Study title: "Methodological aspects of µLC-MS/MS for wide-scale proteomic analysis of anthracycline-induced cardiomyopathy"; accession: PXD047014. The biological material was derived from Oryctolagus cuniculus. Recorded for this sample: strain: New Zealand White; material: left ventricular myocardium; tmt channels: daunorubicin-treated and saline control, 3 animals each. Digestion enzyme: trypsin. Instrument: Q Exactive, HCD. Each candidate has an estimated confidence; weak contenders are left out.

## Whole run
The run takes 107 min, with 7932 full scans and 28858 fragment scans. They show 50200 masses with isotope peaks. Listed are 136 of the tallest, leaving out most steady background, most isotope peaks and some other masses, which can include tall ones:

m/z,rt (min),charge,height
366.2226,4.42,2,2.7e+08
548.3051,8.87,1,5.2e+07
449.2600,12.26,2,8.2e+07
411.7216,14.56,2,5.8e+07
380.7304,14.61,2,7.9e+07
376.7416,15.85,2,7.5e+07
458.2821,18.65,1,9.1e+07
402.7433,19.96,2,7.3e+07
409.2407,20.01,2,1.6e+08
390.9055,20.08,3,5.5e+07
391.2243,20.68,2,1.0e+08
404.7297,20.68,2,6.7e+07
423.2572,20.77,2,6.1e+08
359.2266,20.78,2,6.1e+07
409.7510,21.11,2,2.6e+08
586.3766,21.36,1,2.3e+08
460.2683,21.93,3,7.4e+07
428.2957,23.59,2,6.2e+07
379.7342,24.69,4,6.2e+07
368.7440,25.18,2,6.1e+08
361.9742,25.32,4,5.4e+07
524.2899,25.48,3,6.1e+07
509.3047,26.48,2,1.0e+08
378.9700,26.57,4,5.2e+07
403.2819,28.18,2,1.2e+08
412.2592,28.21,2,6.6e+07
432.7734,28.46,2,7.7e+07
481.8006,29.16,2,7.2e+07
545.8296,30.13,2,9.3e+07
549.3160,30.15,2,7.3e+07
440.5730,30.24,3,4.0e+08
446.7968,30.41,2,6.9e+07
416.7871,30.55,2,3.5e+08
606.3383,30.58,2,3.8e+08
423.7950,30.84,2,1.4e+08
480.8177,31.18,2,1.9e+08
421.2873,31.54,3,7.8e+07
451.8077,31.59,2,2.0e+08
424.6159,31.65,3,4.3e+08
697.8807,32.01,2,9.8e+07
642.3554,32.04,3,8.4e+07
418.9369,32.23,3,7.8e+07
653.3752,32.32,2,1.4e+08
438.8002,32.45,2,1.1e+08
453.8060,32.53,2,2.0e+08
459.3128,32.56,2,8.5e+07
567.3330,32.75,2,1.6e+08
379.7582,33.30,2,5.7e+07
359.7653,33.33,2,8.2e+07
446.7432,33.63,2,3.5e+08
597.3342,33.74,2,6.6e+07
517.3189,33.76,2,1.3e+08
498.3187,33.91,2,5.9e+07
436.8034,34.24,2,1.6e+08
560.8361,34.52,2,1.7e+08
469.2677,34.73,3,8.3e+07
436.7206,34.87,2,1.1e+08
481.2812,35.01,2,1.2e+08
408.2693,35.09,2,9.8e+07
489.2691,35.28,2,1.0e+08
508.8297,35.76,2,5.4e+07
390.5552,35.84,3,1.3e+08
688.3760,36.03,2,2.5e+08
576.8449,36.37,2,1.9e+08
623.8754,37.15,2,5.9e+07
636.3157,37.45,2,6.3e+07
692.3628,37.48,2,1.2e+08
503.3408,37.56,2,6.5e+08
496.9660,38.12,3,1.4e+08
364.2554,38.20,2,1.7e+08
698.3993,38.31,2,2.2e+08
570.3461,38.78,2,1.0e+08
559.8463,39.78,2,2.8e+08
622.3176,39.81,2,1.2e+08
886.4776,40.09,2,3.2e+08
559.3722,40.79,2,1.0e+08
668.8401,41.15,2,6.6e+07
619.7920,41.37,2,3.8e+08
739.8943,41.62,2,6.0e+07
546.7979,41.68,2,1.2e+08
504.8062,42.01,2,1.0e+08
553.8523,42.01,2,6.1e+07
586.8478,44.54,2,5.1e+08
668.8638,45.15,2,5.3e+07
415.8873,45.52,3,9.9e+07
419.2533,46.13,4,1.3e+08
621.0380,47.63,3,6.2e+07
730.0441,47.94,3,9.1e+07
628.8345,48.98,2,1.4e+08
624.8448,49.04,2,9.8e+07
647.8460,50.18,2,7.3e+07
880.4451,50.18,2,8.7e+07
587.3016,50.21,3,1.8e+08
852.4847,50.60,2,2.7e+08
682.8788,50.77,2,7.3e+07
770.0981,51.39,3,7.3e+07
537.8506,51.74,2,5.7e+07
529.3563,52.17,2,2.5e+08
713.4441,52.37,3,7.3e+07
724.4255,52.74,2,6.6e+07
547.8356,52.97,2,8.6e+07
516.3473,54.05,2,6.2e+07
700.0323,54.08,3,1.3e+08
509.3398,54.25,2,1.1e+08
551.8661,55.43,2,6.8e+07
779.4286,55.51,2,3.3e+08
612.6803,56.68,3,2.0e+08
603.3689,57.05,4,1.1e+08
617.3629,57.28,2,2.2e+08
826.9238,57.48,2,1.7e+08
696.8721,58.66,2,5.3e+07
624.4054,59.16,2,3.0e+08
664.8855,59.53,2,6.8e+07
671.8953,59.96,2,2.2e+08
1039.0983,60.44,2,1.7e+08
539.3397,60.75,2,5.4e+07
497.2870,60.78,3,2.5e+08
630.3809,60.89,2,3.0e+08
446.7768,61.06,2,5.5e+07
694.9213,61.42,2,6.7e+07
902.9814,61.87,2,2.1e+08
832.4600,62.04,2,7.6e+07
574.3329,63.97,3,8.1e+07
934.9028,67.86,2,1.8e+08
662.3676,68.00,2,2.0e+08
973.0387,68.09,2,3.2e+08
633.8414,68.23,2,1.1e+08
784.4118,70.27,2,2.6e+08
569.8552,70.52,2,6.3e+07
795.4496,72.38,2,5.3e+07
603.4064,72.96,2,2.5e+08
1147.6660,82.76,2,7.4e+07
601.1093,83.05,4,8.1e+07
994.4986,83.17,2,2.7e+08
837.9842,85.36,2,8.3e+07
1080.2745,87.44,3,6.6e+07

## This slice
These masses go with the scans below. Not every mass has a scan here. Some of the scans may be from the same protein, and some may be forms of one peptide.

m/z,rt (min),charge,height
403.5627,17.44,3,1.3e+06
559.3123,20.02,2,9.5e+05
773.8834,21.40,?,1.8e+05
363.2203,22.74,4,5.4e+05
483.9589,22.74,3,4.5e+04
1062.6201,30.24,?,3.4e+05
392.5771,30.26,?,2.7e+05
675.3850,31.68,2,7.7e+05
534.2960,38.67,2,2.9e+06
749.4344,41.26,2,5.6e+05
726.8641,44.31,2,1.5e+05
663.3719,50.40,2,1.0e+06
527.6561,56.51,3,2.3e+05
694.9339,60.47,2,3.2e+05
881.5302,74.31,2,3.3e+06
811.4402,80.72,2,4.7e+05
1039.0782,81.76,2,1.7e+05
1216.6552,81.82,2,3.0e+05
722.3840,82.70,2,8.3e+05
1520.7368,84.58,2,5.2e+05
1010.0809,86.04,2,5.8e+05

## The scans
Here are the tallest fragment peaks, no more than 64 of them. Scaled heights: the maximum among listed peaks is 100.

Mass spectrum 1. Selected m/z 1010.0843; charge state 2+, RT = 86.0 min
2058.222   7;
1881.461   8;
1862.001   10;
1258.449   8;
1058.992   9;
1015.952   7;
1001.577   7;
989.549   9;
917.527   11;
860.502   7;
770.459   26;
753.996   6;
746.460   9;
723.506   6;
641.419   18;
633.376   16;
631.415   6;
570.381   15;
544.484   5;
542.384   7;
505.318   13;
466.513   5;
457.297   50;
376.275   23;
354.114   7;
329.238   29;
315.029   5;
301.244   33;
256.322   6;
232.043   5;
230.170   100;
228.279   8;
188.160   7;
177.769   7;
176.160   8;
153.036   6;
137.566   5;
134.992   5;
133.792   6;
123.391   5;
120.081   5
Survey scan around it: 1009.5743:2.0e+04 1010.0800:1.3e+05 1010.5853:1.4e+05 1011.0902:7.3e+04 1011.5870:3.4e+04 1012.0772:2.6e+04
Proposed sequence: [+229.1629]-VQLAEFLENLQEK[+229.1629], almost certain
Protein: Cardiomyopathy associated 5 (CMYA5, A0A5F9D171)
Peak labels:
2058.222   7 = n/a;
1881.461   8 = n/a;
1862.001   10 = n/a;
1258.449   8 = n/a;
1058.992   9 = n/a;
1015.952   7 = n/a;
1001.577   7 = n/a;
989.549   9 = y6;
917.527   11 = b6;
860.502   7 = y5;
770.459   26 = b5;
753.996   6 = n/a;
746.460   9 = y4;
723.506   6 = n/a;
641.419   18 = b4;
633.376   16 = y3;
631.415   6 = n/a;
570.381   15 = b3;
544.484   5 = n/a;
542.384   7 = a3;
505.318   13 = y2;
466.513   5 = n/a;
457.297   50 = b2;
376.275   23 = y1;
354.114   7 = n/a;
329.238   29 = b1;
315.029   5 = n/a;
301.244   33 = a1;
256.322   6 = n/a;
232.043   5 = n/a;
230.170   100 = tag ion;
228.279   8 = n/a;
188.160   7 = n/a;
177.769   7 = n/a;
176.160   8 = n/a;
153.036   6 = n/a;
137.566   5 = n/a;
134.992   5 = n/a;
133.792   6 = n/a;
123.391   5 = n/a;
120.081   5 = Imm-F

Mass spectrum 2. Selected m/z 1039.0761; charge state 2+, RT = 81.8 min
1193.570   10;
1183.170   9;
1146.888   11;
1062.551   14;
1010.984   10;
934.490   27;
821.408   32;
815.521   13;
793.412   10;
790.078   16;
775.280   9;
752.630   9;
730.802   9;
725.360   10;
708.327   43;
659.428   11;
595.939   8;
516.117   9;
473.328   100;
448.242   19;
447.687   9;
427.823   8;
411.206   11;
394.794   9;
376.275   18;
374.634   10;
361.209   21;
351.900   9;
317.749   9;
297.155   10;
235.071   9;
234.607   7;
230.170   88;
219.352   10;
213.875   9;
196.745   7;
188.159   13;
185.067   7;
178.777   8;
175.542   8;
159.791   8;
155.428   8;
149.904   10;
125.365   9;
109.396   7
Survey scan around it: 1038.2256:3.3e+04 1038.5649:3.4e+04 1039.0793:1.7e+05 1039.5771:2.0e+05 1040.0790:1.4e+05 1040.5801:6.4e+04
Proposed sequence: [+229.1629]-MSMELLQEAGVSVPK[+229.1629], almost certain
Protein: Succinate--CoA ligase [ADP-forming] subunit beta, mitochondrial (SUCLA2, G1U276)
Peak labels:
1193.570   10 = n/a;
1183.170   9 = n/a;
1146.888   11 = n/a;
1062.551   14 = b7;
1010.984   10 = n/a;
934.490   27 = b6;
821.408   32 = b5;
815.521   13 = y6;
793.412   10 = a5;
790.078   16 = n/a;
775.280   9 = n/a;
752.630   9 = n/a;
730.802   9 = n/a;
725.360   10 = n/a;
708.327   43 = b4;
659.428   11 = y4;
595.939   8 = n/a;
516.117   9 = n/a;
473.328   100 = y2;
448.242   19 = b2;
447.687   9 = n/a;
427.823   8 = n/a;
411.206   11 = n/a;
394.794   9 = n/a;
376.275   18 = y1;
374.634   10 = n/a;
361.209   21 = b1;
351.900   9 = n/a;
317.749   9 = n/a;
297.155   10 = n/a;
235.071   9 = n/a;
234.607   7 = n/a;
230.170   88 = tag ion;
219.352   10 = n/a;
213.875   9 = n/a;
196.745   7 = n/a;
188.159   13 = n/a;
185.067   7 = n/a;
178.777   8 = n/a;
175.542   8 = n/a;
159.791   8 = n/a;
155.428   8 = n/a;
149.904   10 = n/a;
125.365   9 = n/a;
109.396   7 = n/a

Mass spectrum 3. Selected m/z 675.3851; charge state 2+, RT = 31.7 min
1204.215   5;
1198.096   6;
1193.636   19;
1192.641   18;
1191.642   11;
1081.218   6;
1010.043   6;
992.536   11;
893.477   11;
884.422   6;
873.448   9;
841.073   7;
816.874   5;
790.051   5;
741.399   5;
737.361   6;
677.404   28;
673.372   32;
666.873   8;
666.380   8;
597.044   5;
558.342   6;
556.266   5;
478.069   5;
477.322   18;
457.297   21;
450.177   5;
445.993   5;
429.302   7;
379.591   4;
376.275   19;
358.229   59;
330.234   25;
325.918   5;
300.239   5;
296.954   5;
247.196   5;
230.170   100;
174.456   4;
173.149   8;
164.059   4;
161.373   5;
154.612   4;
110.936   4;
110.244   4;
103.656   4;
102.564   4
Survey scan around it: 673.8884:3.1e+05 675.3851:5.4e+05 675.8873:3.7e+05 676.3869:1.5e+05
Proposed sequence: [+229.1629]-QVTDAETK[+229.1629], highly likely
Protein: Mitotic checkpoint protein BUB3 (BUB3, G1TDQ3)
Peak labels:
1204.215   5 = n/a;
1198.096   6 = n/a;
1193.636   19 = n/a;
1192.641   18 = n/a;
1191.642   11 = n/a;
1081.218   6 = n/a;
1010.043   6 = n/a;
992.536   11 = y7;
893.477   11 = y6;
884.422   6 = n/a;
873.448   9 = b6;
841.073   7 = n/a;
816.874   5 = n/a;
790.051   5 = n/a;
741.399   5 = n/a;
737.361   6 = n/a;
677.404   28 = y4;
673.372   32 = b4;
666.873   8 = parent-17^2+;
666.380   8 = parent-18^2+;
597.044   5 = n/a;
558.342   6 = b3;
556.266   5 = n/a;
478.069   5 = n/a;
477.322   18 = y2;
457.297   21 = b2;
450.177   5 = n/a;
445.993   5 = n/a;
429.302   7 = a2;
379.591   4 = n/a;
376.275   19 = y1;
358.229   59 = b1;
330.234   25 = a1;
325.918   5 = n/a;
300.239   5 = n/a;
296.954   5 = n/a;
247.196   5 = n/a;
230.170   100 = tag ion;
174.456   4 = n/a;
173.149   8 = n/a;
164.059   4 = n/a;
161.373   5 = n/a;
154.612   4 = n/a;
110.936   4 = n/a;
110.244   4 = n/a;
103.656   4 = n/a;
102.564   4 = n/a

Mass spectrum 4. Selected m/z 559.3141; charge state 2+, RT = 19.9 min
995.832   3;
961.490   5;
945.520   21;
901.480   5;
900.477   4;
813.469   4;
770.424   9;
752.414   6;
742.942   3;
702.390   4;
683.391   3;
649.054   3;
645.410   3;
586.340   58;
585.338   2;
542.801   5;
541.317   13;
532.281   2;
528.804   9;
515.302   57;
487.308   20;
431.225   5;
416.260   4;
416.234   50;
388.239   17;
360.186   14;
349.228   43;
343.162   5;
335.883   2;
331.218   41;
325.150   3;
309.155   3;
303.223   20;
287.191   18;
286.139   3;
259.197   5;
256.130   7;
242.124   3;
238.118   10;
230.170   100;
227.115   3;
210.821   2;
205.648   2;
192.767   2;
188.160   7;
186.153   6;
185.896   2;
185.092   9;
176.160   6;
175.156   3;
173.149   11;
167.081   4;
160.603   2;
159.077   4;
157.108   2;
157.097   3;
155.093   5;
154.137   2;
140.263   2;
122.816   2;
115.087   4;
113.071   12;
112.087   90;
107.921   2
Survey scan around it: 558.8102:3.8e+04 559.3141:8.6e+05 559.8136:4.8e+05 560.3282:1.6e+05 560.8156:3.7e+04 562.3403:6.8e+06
Proposed sequence: no reliable match

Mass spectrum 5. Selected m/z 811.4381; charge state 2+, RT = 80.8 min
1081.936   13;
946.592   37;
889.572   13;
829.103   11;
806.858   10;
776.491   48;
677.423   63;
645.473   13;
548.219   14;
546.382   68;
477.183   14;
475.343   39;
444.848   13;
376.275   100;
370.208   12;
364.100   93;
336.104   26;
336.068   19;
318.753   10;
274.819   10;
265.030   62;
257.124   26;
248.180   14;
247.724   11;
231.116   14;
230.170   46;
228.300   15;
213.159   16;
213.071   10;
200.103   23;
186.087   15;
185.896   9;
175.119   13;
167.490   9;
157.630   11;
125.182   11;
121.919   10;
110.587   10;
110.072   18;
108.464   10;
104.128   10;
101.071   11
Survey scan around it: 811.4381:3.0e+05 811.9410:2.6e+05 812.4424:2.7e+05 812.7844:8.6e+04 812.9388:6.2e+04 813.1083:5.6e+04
Proposed sequence: C[+45.9877]DVIAQGIVMAVK[+229.1629], almost certain
Protein: Succinate--CoA ligase [ADP-forming] subunit beta, mitochondrial (SUCLA2, G1U276)
Peak labels:
1081.936   13 = n/a;
946.592   37 = y7;
889.572   13 = y6;
829.103   11 = n/a;
806.858   10 = n/a;
776.491   48 = y5;
677.423   63 = y4;
645.473   13 = n/a;
548.219   14 = b5;
546.382   68 = y3;
477.183   14 = b4;
475.343   39 = y2;
444.848   13 = n/a;
376.275   100 = y1;
370.208   12 = internal IAQG;
364.100   93 = b3;
336.104   26 = a3;
336.068   19 = n/a;
318.753   10 = n/a;
274.819   10 = n/a;
265.030   62 = b2;
257.124   26 = internal AQG;
248.180   14 = n/a;
247.724   11 = n/a;
231.116   14 = internal VM;
230.170   46 = tag ion;
228.300   15 = n/a;
213.159   16 = internal VI;
213.071   10 = n/a;
200.103   23 = internal AQ;
186.087   15 = internal QG;
185.896   9 = n/a;
175.119   13 = n/a;
167.490   9 = n/a;
157.630   11 = n/a;
125.182   11 = n/a;
121.919   10 = n/a;
110.587   10 = n/a;
110.072   18 = n/a;
108.464   10 = n/a;
104.128   10 = n/a;
101.071   11 = Imm-Q

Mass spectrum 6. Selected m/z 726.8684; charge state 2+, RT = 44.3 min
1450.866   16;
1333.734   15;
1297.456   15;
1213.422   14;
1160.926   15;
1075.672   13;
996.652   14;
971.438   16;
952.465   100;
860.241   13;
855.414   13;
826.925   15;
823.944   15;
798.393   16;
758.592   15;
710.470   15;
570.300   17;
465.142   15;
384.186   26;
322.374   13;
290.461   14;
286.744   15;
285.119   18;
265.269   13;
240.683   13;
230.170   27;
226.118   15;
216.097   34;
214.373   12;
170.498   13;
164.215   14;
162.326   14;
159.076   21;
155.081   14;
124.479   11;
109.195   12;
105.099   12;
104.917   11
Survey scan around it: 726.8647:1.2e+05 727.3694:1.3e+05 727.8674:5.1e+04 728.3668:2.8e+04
Proposed sequence: unknown

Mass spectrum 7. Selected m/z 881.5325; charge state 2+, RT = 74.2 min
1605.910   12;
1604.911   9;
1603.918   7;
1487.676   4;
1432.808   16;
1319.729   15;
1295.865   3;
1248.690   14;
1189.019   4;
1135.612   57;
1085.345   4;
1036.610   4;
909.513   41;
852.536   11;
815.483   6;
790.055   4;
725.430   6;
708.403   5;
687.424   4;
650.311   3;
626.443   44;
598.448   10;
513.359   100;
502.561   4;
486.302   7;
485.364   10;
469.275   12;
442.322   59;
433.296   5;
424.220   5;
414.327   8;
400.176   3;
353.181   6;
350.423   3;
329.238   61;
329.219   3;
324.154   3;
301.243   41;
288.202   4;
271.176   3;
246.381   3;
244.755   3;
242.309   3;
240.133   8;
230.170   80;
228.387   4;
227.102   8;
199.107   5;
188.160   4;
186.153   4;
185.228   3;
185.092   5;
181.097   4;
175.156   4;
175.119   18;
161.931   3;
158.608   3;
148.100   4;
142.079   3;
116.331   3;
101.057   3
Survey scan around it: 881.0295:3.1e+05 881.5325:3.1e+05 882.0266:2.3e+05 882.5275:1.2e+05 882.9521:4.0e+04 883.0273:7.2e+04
Proposed sequence: no confident match

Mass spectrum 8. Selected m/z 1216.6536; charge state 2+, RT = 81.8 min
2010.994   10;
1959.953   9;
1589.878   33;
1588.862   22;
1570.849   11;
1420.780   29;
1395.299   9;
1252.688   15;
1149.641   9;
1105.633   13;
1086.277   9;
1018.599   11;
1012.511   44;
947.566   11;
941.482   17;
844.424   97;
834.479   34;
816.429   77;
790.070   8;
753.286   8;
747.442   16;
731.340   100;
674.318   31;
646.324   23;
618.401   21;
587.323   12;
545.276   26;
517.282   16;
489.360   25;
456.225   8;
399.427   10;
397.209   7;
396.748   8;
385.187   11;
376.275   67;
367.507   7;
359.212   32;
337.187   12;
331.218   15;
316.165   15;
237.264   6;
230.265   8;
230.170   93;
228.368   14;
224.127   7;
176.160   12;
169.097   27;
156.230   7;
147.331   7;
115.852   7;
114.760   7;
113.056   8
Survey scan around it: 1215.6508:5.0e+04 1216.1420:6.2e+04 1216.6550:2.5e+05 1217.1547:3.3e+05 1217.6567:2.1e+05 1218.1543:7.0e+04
Proposed sequence: [+229.1629]-EGEEGLPAPAFSALSEEIK[+229.1629], almost certain
Protein: Cardiomyopathy associated 5 (CMYA5, A0A5F9D171)
Peak labels:
2010.994   10 = n/a;
1959.953   9 = n/a;
1589.878   33 = y13 isotope;
1588.862   22 = y13;
1570.849   11 = y13-18;
1420.780   29 = y11;
1395.299   9 = n/a;
1252.688   15 = y9;
1149.641   9 = n/a;
1105.633   13 = y8;
1086.277   9 = n/a;
1018.599   11 = y7;
1012.511   44 = b8;
947.566   11 = y6;
941.482   17 = b7;
844.424   97 = b6;
834.479   34 = y5;
816.429   77 = a6;
790.070   8 = n/a;
753.286   8 = n/a;
747.442   16 = y4;
731.340   100 = b5;
674.318   31 = b4;
646.324   23 = a4;
618.401   21 = y3;
587.323   12 = n/a;
545.276   26 = b3;
517.282   16 = a3;
489.360   25 = y2;
456.225   8 = n/a;
399.427   10 = n/a;
397.209   7 = internal EGLP;
396.748   8 = n/a;
385.187   11 = n/a;
376.275   67 = y1;
367.507   7 = n/a;
359.212   32 = b1;
337.187   12 = internal PAPA;
331.218   15 = a1;
316.165   15 = internal PAF;
237.264   6 = n/a;
230.265   8 = n/a;
230.170   93 = tag ion;
228.368   14 = n/a;
224.127   7 = n/a;
176.160   12 = n/a;
169.097   27 = internal PA;
156.230   7 = n/a;
147.331   7 = n/a;
115.852   7 = n/a;
114.760   7 = n/a;
113.056   8 = n/a

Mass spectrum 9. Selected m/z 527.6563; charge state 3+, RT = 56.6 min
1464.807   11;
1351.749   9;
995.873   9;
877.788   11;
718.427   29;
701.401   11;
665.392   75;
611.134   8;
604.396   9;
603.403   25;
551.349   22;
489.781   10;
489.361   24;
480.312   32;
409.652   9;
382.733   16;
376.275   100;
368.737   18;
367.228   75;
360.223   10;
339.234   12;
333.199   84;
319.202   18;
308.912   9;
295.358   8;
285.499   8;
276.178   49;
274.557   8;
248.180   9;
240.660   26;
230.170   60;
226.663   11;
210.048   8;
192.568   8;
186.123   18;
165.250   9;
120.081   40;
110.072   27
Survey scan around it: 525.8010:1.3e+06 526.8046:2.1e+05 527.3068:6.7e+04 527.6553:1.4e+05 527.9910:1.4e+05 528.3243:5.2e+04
Proposed sequence: [+229.1629]-HLANVVDNLK[+229.1629], almost certain
Protein: Tripartite motif containing 21 (G1TXX8)
Peak labels:
1464.807   11 = n/a;
1351.749   9 = n/a;
995.873   9 = n/a;
877.788   11 = n/a;
718.427   29 = y4;
701.401   11 = y4-17;
665.392   75 = b4;
611.134   8 = n/a;
604.396   9 = n/a;
603.403   25 = y3;
551.349   22 = b3;
489.781   10 = b7^2+;
489.361   24 = y2;
480.312   32 = b2;
409.652   9 = n/a;
382.733   16 = b5^2+;
376.275   100 = y1;
368.737   18 = n/a;
367.228   75 = b1;
360.223   10 = n/a;
339.234   12 = a1;
333.199   84 = b4^2+;
319.202   18 = n/a;
308.912   9 = n/a;
295.358   8 = n/a;
285.499   8 = n/a;
276.178   49 = b3^2+;
274.557   8 = n/a;
248.180   9 = n/a;
240.660   26 = b2^2+;
230.170   60 = tag ion;
226.663   11 = n/a;
210.048   8 = n/a;
192.568   8 = n/a;
186.123   18 = n/a;
165.250   9 = n/a;
120.081   40 = n/a;
110.072   27 = Imm-H

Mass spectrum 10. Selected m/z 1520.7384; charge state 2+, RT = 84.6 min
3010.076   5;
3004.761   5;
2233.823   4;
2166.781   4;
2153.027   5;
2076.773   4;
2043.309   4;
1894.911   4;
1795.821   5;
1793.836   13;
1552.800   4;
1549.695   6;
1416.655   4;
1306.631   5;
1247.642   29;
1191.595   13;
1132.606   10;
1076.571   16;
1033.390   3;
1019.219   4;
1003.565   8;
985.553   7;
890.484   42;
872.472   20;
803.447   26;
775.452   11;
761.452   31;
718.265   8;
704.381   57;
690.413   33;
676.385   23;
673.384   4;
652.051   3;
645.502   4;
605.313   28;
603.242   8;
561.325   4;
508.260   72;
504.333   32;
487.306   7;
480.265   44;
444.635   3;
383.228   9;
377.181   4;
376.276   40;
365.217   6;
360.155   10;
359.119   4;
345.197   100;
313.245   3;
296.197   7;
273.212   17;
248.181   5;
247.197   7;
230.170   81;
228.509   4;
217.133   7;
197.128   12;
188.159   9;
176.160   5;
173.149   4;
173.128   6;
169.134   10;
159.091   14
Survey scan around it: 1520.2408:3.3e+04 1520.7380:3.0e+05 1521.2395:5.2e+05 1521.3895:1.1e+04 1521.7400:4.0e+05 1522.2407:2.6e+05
Proposed sequence: [+229.1629]-DYPVVSIEDPFDQDDWEAWQK[+229.1629], almost certain
Protein: phosphopyruvate hydratase (ENO1, A0A5F9D471)
Peak labels:
3010.076   5 = n/a;
3004.761   5 = n/a;
2233.823   4 = n/a;
2166.781   4 = n/a;
2153.027   5 = n/a;
2076.773   4 = n/a;
2043.309   4 = n/a;
1894.911   4 = n/a;
1795.821   5 = n/a;
1793.836   13 = y12;
1552.800   4 = n/a;
1549.695   6 = n/a;
1416.655   4 = n/a;
1306.631   5 = y8;
1247.642   29 = b9;
1191.595   13 = y7;
1132.606   10 = b8;
1076.571   16 = y6;
1033.390   3 = n/a;
1019.219   4 = n/a;
1003.565   8 = b7;
985.553   7 = b7-18;
890.484   42 = b6;
872.472   20 = b6-18;
803.447   26 = b5;
775.452   11 = a5;
761.452   31 = y4;
718.265   8 = internal PFDQDD;
704.381   57 = b4;
690.413   33 = y3;
676.385   23 = a4;
673.384   4 = y3-17;
652.051   3 = n/a;
645.502   4 = n/a;
605.313   28 = b3;
603.242   8 = internal PFDQD;
561.325   4 = n/a;
508.260   72 = b2;
504.333   32 = y2;
487.306   7 = y2-17;
480.265   44 = a2;
444.635   3 = n/a;
383.228   9 = internal PVVS;
377.181   4 = n/a;
376.276   40 = y1;
365.217   6 = n/a;
360.155   10 = internal DPF;
359.119   4 = internal DQD;
345.197   100 = b1;
313.245   3 = n/a;
296.197   7 = internal PVV;
273.212   17 = n/a;
248.181   5 = n/a;
247.197   7 = n/a;
230.170   81 = tag ion;
228.509   4 = n/a;
217.133   7 = n/a;
197.128   12 = internal PV;
188.159   9 = n/a;
176.160   5 = n/a;
173.149   4 = n/a;
173.128   6 = n/a;
169.134   10 = internal PV-28;
159.091   14 = Imm-W

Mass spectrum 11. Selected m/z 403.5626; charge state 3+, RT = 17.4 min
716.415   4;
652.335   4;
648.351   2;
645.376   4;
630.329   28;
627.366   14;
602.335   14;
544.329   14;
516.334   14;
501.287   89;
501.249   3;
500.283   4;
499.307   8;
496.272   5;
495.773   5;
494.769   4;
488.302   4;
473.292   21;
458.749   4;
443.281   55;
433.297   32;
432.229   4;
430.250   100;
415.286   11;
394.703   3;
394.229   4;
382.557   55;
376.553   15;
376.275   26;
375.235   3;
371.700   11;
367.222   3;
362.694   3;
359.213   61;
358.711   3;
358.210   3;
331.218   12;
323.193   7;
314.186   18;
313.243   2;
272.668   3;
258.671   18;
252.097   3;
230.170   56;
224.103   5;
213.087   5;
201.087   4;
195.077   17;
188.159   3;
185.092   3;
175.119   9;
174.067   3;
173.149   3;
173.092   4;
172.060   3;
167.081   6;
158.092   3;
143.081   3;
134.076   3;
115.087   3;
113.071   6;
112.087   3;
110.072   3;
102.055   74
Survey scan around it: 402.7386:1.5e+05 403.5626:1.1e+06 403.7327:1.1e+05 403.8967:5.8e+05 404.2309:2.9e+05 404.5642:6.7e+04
Proposed sequence: no peptide assigned

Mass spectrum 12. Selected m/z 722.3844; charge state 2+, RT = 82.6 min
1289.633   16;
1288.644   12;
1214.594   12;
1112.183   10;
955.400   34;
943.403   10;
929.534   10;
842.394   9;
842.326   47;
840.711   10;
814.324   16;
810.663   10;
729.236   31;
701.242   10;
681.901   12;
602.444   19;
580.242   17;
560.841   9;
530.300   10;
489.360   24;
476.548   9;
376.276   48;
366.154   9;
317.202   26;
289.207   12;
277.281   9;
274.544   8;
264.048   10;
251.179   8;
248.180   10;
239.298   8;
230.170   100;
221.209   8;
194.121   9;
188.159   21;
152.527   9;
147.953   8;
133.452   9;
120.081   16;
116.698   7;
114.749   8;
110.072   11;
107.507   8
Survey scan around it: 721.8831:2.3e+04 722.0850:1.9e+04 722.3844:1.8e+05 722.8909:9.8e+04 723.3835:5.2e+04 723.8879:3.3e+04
Proposed sequence: [+229.1629]-SC[+45.9877]NC[+45.9877]LLLK[+229.1629], almost certain
Protein: phosphopyruvate hydratase (ENO1, A0A5F9D471)
Peak labels:
1289.633   16 = n/a;
1288.644   12 = n/a;
1214.594   12 = n/a;
1112.183   10 = n/a;
955.400   34 = b6;
943.403   10 = n/a;
929.534   10 = n/a;
842.394   9 = n/a;
842.326   47 = b5;
840.711   10 = n/a;
814.324   16 = a5;
810.663   10 = n/a;
729.236   31 = b4;
701.242   10 = a4;
681.901   12 = n/a;
602.444   19 = y3;
580.242   17 = b3;
560.841   9 = n/a;
530.300   10 = n/a;
489.360   24 = y2;
476.548   9 = n/a;
376.276   48 = y1;
366.154   9 = n/a;
317.202   26 = b1;
289.207   12 = a1;
277.281   9 = n/a;
274.544   8 = n/a;
264.048   10 = n/a;
251.179   8 = n/a;
248.180   10 = n/a;
239.298   8 = n/a;
230.170   100 = tag ion;
221.209   8 = n/a;
194.121   9 = n/a;
188.159   21 = n/a;
152.527   9 = n/a;
147.953   8 = n/a;
133.452   9 = n/a;
120.081   16 = n/a;
116.698   7 = n/a;
114.749   8 = n/a;
110.072   11 = n/a;
107.507   8 = n/a

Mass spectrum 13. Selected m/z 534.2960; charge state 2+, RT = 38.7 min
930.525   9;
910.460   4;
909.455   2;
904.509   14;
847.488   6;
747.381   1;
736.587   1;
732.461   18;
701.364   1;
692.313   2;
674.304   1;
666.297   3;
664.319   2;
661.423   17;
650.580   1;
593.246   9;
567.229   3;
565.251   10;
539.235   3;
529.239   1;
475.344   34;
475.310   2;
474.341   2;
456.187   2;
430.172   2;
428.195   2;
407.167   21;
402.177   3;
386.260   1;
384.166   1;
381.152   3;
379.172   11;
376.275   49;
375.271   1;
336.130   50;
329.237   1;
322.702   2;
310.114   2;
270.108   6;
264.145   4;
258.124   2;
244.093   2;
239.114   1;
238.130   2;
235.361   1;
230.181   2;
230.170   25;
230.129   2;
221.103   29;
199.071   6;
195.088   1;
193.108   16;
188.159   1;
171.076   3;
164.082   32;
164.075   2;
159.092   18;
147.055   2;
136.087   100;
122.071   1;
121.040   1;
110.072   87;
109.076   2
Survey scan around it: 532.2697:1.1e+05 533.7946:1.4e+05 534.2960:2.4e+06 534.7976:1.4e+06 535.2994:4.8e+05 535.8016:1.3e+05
Proposed sequence: no reliable match

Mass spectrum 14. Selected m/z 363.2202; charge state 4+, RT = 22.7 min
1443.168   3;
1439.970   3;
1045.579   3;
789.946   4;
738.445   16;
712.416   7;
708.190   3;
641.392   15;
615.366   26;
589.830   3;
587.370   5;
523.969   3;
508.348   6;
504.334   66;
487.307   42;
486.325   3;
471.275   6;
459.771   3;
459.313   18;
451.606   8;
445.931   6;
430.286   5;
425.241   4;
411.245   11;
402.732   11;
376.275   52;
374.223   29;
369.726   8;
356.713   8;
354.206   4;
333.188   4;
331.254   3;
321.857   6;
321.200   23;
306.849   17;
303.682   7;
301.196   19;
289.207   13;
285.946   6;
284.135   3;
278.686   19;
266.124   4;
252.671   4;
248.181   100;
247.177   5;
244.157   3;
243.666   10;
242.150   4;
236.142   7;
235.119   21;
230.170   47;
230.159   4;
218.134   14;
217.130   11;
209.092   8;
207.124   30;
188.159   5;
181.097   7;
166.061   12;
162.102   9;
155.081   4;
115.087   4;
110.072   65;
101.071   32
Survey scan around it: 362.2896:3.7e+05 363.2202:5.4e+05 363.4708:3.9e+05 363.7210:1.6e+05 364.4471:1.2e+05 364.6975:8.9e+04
Proposed sequence: [+229.1629]-PGSIQPHQK[+229.1629], almost certain
Protein: Elongation factor Tu (TUFM, G1SI29)
Peak labels:
1443.168   3 = n/a;
1439.970   3 = n/a;
1045.579   3 = n/a;
789.946   4 = n/a;
738.445   16 = y4;
712.416   7 = b5;
708.190   3 = n/a;
641.392   15 = y3;
615.366   26 = n/a;
589.830   3 = n/a;
587.370   5 = n/a;
523.969   3 = n/a;
508.348   6 = n/a;
504.334   66 = y2;
487.307   42 = y2-17;
486.325   3 = y2-18;
471.275   6 = b3;
459.771   3 = n/a;
459.313   18 = n/a;
451.606   8 = n/a;
445.931   6 = n/a;
430.286   5 = n/a;
425.241   4 = y5-17^2+;
411.245   11 = n/a;
402.732   11 = n/a;
376.275   52 = y1;
374.223   29 = n/a;
369.726   8 = y4^2+;
356.713   8 = n/a;
354.206   4 = n/a;
333.188   4 = n/a;
331.254   3 = n/a;
321.857   6 = n/a;
321.200   23 = y3^2+;
306.849   17 = n/a;
303.682   7 = n/a;
301.196   19 = n/a;
289.207   13 = n/a;
285.946   6 = n/a;
284.135   3 = n/a;
278.686   19 = n/a;
266.124   4 = n/a;
252.671   4 = y2^2+;
248.181   100 = n/a;
247.177   5 = n/a;
244.157   3 = y2-17^2+;
243.666   10 = n/a;
242.150   4 = n/a;
236.142   7 = n/a;
235.119   21 = n/a;
230.170   47 = tag ion;
230.159   4 = n/a;
218.134   14 = n/a;
217.130   11 = n/a;
209.092   8 = n/a;
207.124   30 = n/a;
188.159   5 = n/a;
181.097   7 = n/a;
166.061   12 = n/a;
162.102   9 = n/a;
155.081   4 = n/a;
115.087   4 = n/a;
110.072   65 = Imm-H;
101.071   32 = Imm-Q

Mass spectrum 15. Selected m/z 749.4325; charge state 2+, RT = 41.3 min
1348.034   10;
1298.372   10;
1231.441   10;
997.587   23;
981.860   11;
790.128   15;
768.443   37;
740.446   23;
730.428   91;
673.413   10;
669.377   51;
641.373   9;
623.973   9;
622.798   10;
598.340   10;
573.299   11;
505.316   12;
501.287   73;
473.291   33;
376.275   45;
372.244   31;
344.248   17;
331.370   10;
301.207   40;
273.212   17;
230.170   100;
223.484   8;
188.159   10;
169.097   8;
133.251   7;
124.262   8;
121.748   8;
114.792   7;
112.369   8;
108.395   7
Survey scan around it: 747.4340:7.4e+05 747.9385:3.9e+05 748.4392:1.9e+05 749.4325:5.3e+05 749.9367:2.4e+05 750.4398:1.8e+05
Proposed sequence: [+229.1629]-AAEPAVPQEK[+229.1629], highly likely
Protein: Cardiomyopathy associated 5 (CMYA5, A0A5F9D171)
Peak labels:
1348.034   10 = n/a;
1298.372   10 = n/a;
1231.441   10 = n/a;
997.587   23 = y7;
981.860   11 = n/a;
790.128   15 = n/a;
768.443   37 = b6;
740.446   23 = a6;
730.428   91 = y4;
673.413   10 = n/a;
669.377   51 = b5;
641.373   9 = n/a;
623.973   9 = n/a;
622.798   10 = n/a;
598.340   10 = b4;
573.299   11 = n/a;
505.316   12 = y2;
501.287   73 = b3;
473.291   33 = a3;
376.275   45 = y1;
372.244   31 = b2;
344.248   17 = a2;
331.370   10 = n/a;
301.207   40 = b1;
273.212   17 = a1;
230.170   100 = tag ion;
223.484   8 = n/a;
188.159   10 = n/a;
169.097   8 = internal PA;
133.251   7 = n/a;
124.262   8 = n/a;
121.748   8 = n/a;
114.792   7 = n/a;
112.369   8 = n/a;
108.395   7 = n/a

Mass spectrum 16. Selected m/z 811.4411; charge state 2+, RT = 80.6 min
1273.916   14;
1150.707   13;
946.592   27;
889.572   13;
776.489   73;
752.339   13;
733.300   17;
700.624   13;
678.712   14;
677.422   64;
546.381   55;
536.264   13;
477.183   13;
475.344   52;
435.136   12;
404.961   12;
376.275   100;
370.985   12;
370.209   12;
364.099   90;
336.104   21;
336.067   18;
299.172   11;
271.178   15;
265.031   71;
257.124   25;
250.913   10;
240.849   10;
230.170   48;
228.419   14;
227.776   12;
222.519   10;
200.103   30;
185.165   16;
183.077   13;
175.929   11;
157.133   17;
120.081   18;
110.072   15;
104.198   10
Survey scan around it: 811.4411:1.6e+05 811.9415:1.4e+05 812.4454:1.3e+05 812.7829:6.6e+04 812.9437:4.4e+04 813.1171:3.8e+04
The same precursor as scan 5 and at about the same time. Shared peaks include scan 5's b4, y1, y2, y3, y4, y5, y6 and y7.
Proposed sequence: C[+45.9877]DVIAQGIVMAVK[+229.1629], almost certain
Protein: Succinate--CoA ligase [ADP-forming] subunit beta, mitochondrial (SUCLA2, G1U276)
Peak labels:
1273.916   14 = n/a;
1150.707   13 = n/a;
946.592   27 = y7;
889.572   13 = y6;
776.489   73 = y5;
752.339   13 = n/a;
733.300   17 = b7;
700.624   13 = n/a;
678.712   14 = n/a;
677.422   64 = y4;
546.381   55 = y3;
536.264   13 = n/a;
477.183   13 = b4;
475.344   52 = y2;
435.136   12 = n/a;
404.961   12 = n/a;
376.275   100 = y1;
370.985   12 = n/a;
370.209   12 = internal IAQG;
364.099   90 = b3;
336.104   21 = a3;
336.067   18 = n/a;
299.172   11 = internal QGI;
271.178   15 = n/a;
265.031   71 = b2;
257.124   25 = internal AQG;
250.913   10 = n/a;
240.849   10 = n/a;
230.170   48 = tag ion;
228.419   14 = n/a;
227.776   12 = n/a;
222.519   10 = n/a;
200.103   30 = internal AQ;
185.165   16 = n/a;
183.077   13 = n/a;
175.929   11 = n/a;
157.133   17 = n/a;
120.081   18 = n/a;
110.072   15 = n/a;
104.198   10 = n/a

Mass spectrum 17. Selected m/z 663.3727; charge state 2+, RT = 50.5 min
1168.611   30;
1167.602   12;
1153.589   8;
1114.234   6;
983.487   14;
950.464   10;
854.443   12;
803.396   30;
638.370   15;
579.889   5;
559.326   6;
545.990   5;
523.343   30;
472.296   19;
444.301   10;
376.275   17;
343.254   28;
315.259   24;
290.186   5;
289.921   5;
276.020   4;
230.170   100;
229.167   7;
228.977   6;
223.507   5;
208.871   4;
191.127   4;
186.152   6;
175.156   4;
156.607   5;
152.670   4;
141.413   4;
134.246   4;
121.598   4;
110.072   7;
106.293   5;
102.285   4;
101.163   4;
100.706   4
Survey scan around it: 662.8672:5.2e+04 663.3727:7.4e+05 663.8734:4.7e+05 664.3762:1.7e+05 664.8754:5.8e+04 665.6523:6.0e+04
Proposed sequence: [+229.1629]-IESEDFK[+229.1629], highly likely
Protein: BolA-like protein 3 (G1TC38)
Peak labels:
1168.611   30 = n/a;
1167.602   12 = n/a;
1153.589   8 = n/a;
1114.234   6 = n/a;
983.487   14 = y6;
950.464   10 = b6;
854.443   12 = y5;
803.396   30 = b5;
638.370   15 = y3;
579.889   5 = n/a;
559.326   6 = b3;
545.990   5 = n/a;
523.343   30 = y2;
472.296   19 = b2;
444.301   10 = a2;
376.275   17 = y1;
343.254   28 = b1;
315.259   24 = a1;
290.186   5 = n/a;
289.921   5 = n/a;
276.020   4 = n/a;
230.170   100 = tag ion;
229.167   7 = n/a;
228.977   6 = n/a;
223.507   5 = n/a;
208.871   4 = n/a;
191.127   4 = n/a;
186.152   6 = n/a;
175.156   4 = n/a;
156.607   5 = n/a;
152.670   4 = n/a;
141.413   4 = n/a;
134.246   4 = n/a;
121.598   4 = n/a;
110.072   7 = n/a;
106.293   5 = n/a;
102.285   4 = n/a;
101.163   4 = n/a;
100.706   4 = n/a

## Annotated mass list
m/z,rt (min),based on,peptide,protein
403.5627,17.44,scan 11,not assigned,-
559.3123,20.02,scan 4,not assigned,-
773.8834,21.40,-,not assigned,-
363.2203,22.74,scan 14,[+229.1629]-PGSIQPHQK[+229.1629],TUFM
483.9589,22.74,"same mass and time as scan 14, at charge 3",[+229.1629]-PGSIQPHQK[+229.1629],TUFM
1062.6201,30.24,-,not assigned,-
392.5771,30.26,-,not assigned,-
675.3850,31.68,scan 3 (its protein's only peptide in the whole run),[+229.1629]-QVTDAETK[+229.1629],BUB3 (rests on one peptide)
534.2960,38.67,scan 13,not assigned,-
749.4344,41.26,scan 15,[+229.1629]-AAEPAVPQEK[+229.1629],CMYA5
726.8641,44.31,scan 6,not assigned,-
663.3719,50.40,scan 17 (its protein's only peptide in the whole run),[+229.1629]-IESEDFK[+229.1629],BolA-like protein 3 (G1TC38) (rests on one peptide)
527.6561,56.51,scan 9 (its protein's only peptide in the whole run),[+229.1629]-HLANVVDNLK[+229.1629],Tripartite motif containing 21 (G1TXX8) (rests on one peptide)
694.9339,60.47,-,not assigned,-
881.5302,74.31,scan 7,not assigned,-
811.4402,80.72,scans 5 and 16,C[+45.9877]DVIAQGIVMAVK[+229.1629],SUCLA2
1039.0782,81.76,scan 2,[+229.1629]-MSMELLQEAGVSVPK[+229.1629],SUCLA2
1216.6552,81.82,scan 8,[+229.1629]-EGEEGLPAPAFSALSEEIK[+229.1629],CMYA5
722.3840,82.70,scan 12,[+229.1629]-SC[+45.9877]NC[+45.9877]LLLK[+229.1629],ENO1
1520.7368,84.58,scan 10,[+229.1629]-DYPVVSIEDPFDQDDWEAWQK[+229.1629],ENO1
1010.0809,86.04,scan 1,[+229.1629]-VQLAEFLENLQEK[+229.1629],CMYA5

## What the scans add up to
- Scans 1, 8 and 15: 3 peptides of Cardiomyopathy associated 5 (CMYA5, A0A5F9D171). These scans cover residues 1238-1256, 1908-1917 and 3161-3173 of its 3683 residues.
- Scans 2, 5 and 16: 2 peptides of Succinate--CoA ligase [ADP-forming] subunit beta, mitochondrial (SUCLA2, G1U276). These scans cover residues 137-151 and 462-474 of its 541 residues.
- Scans 10 and 12: 2 peptides of phosphopyruvate hydratase (ENO1, A0A5F9D471). These scans cover residues 299-319 and 349-356 of its 503 residues.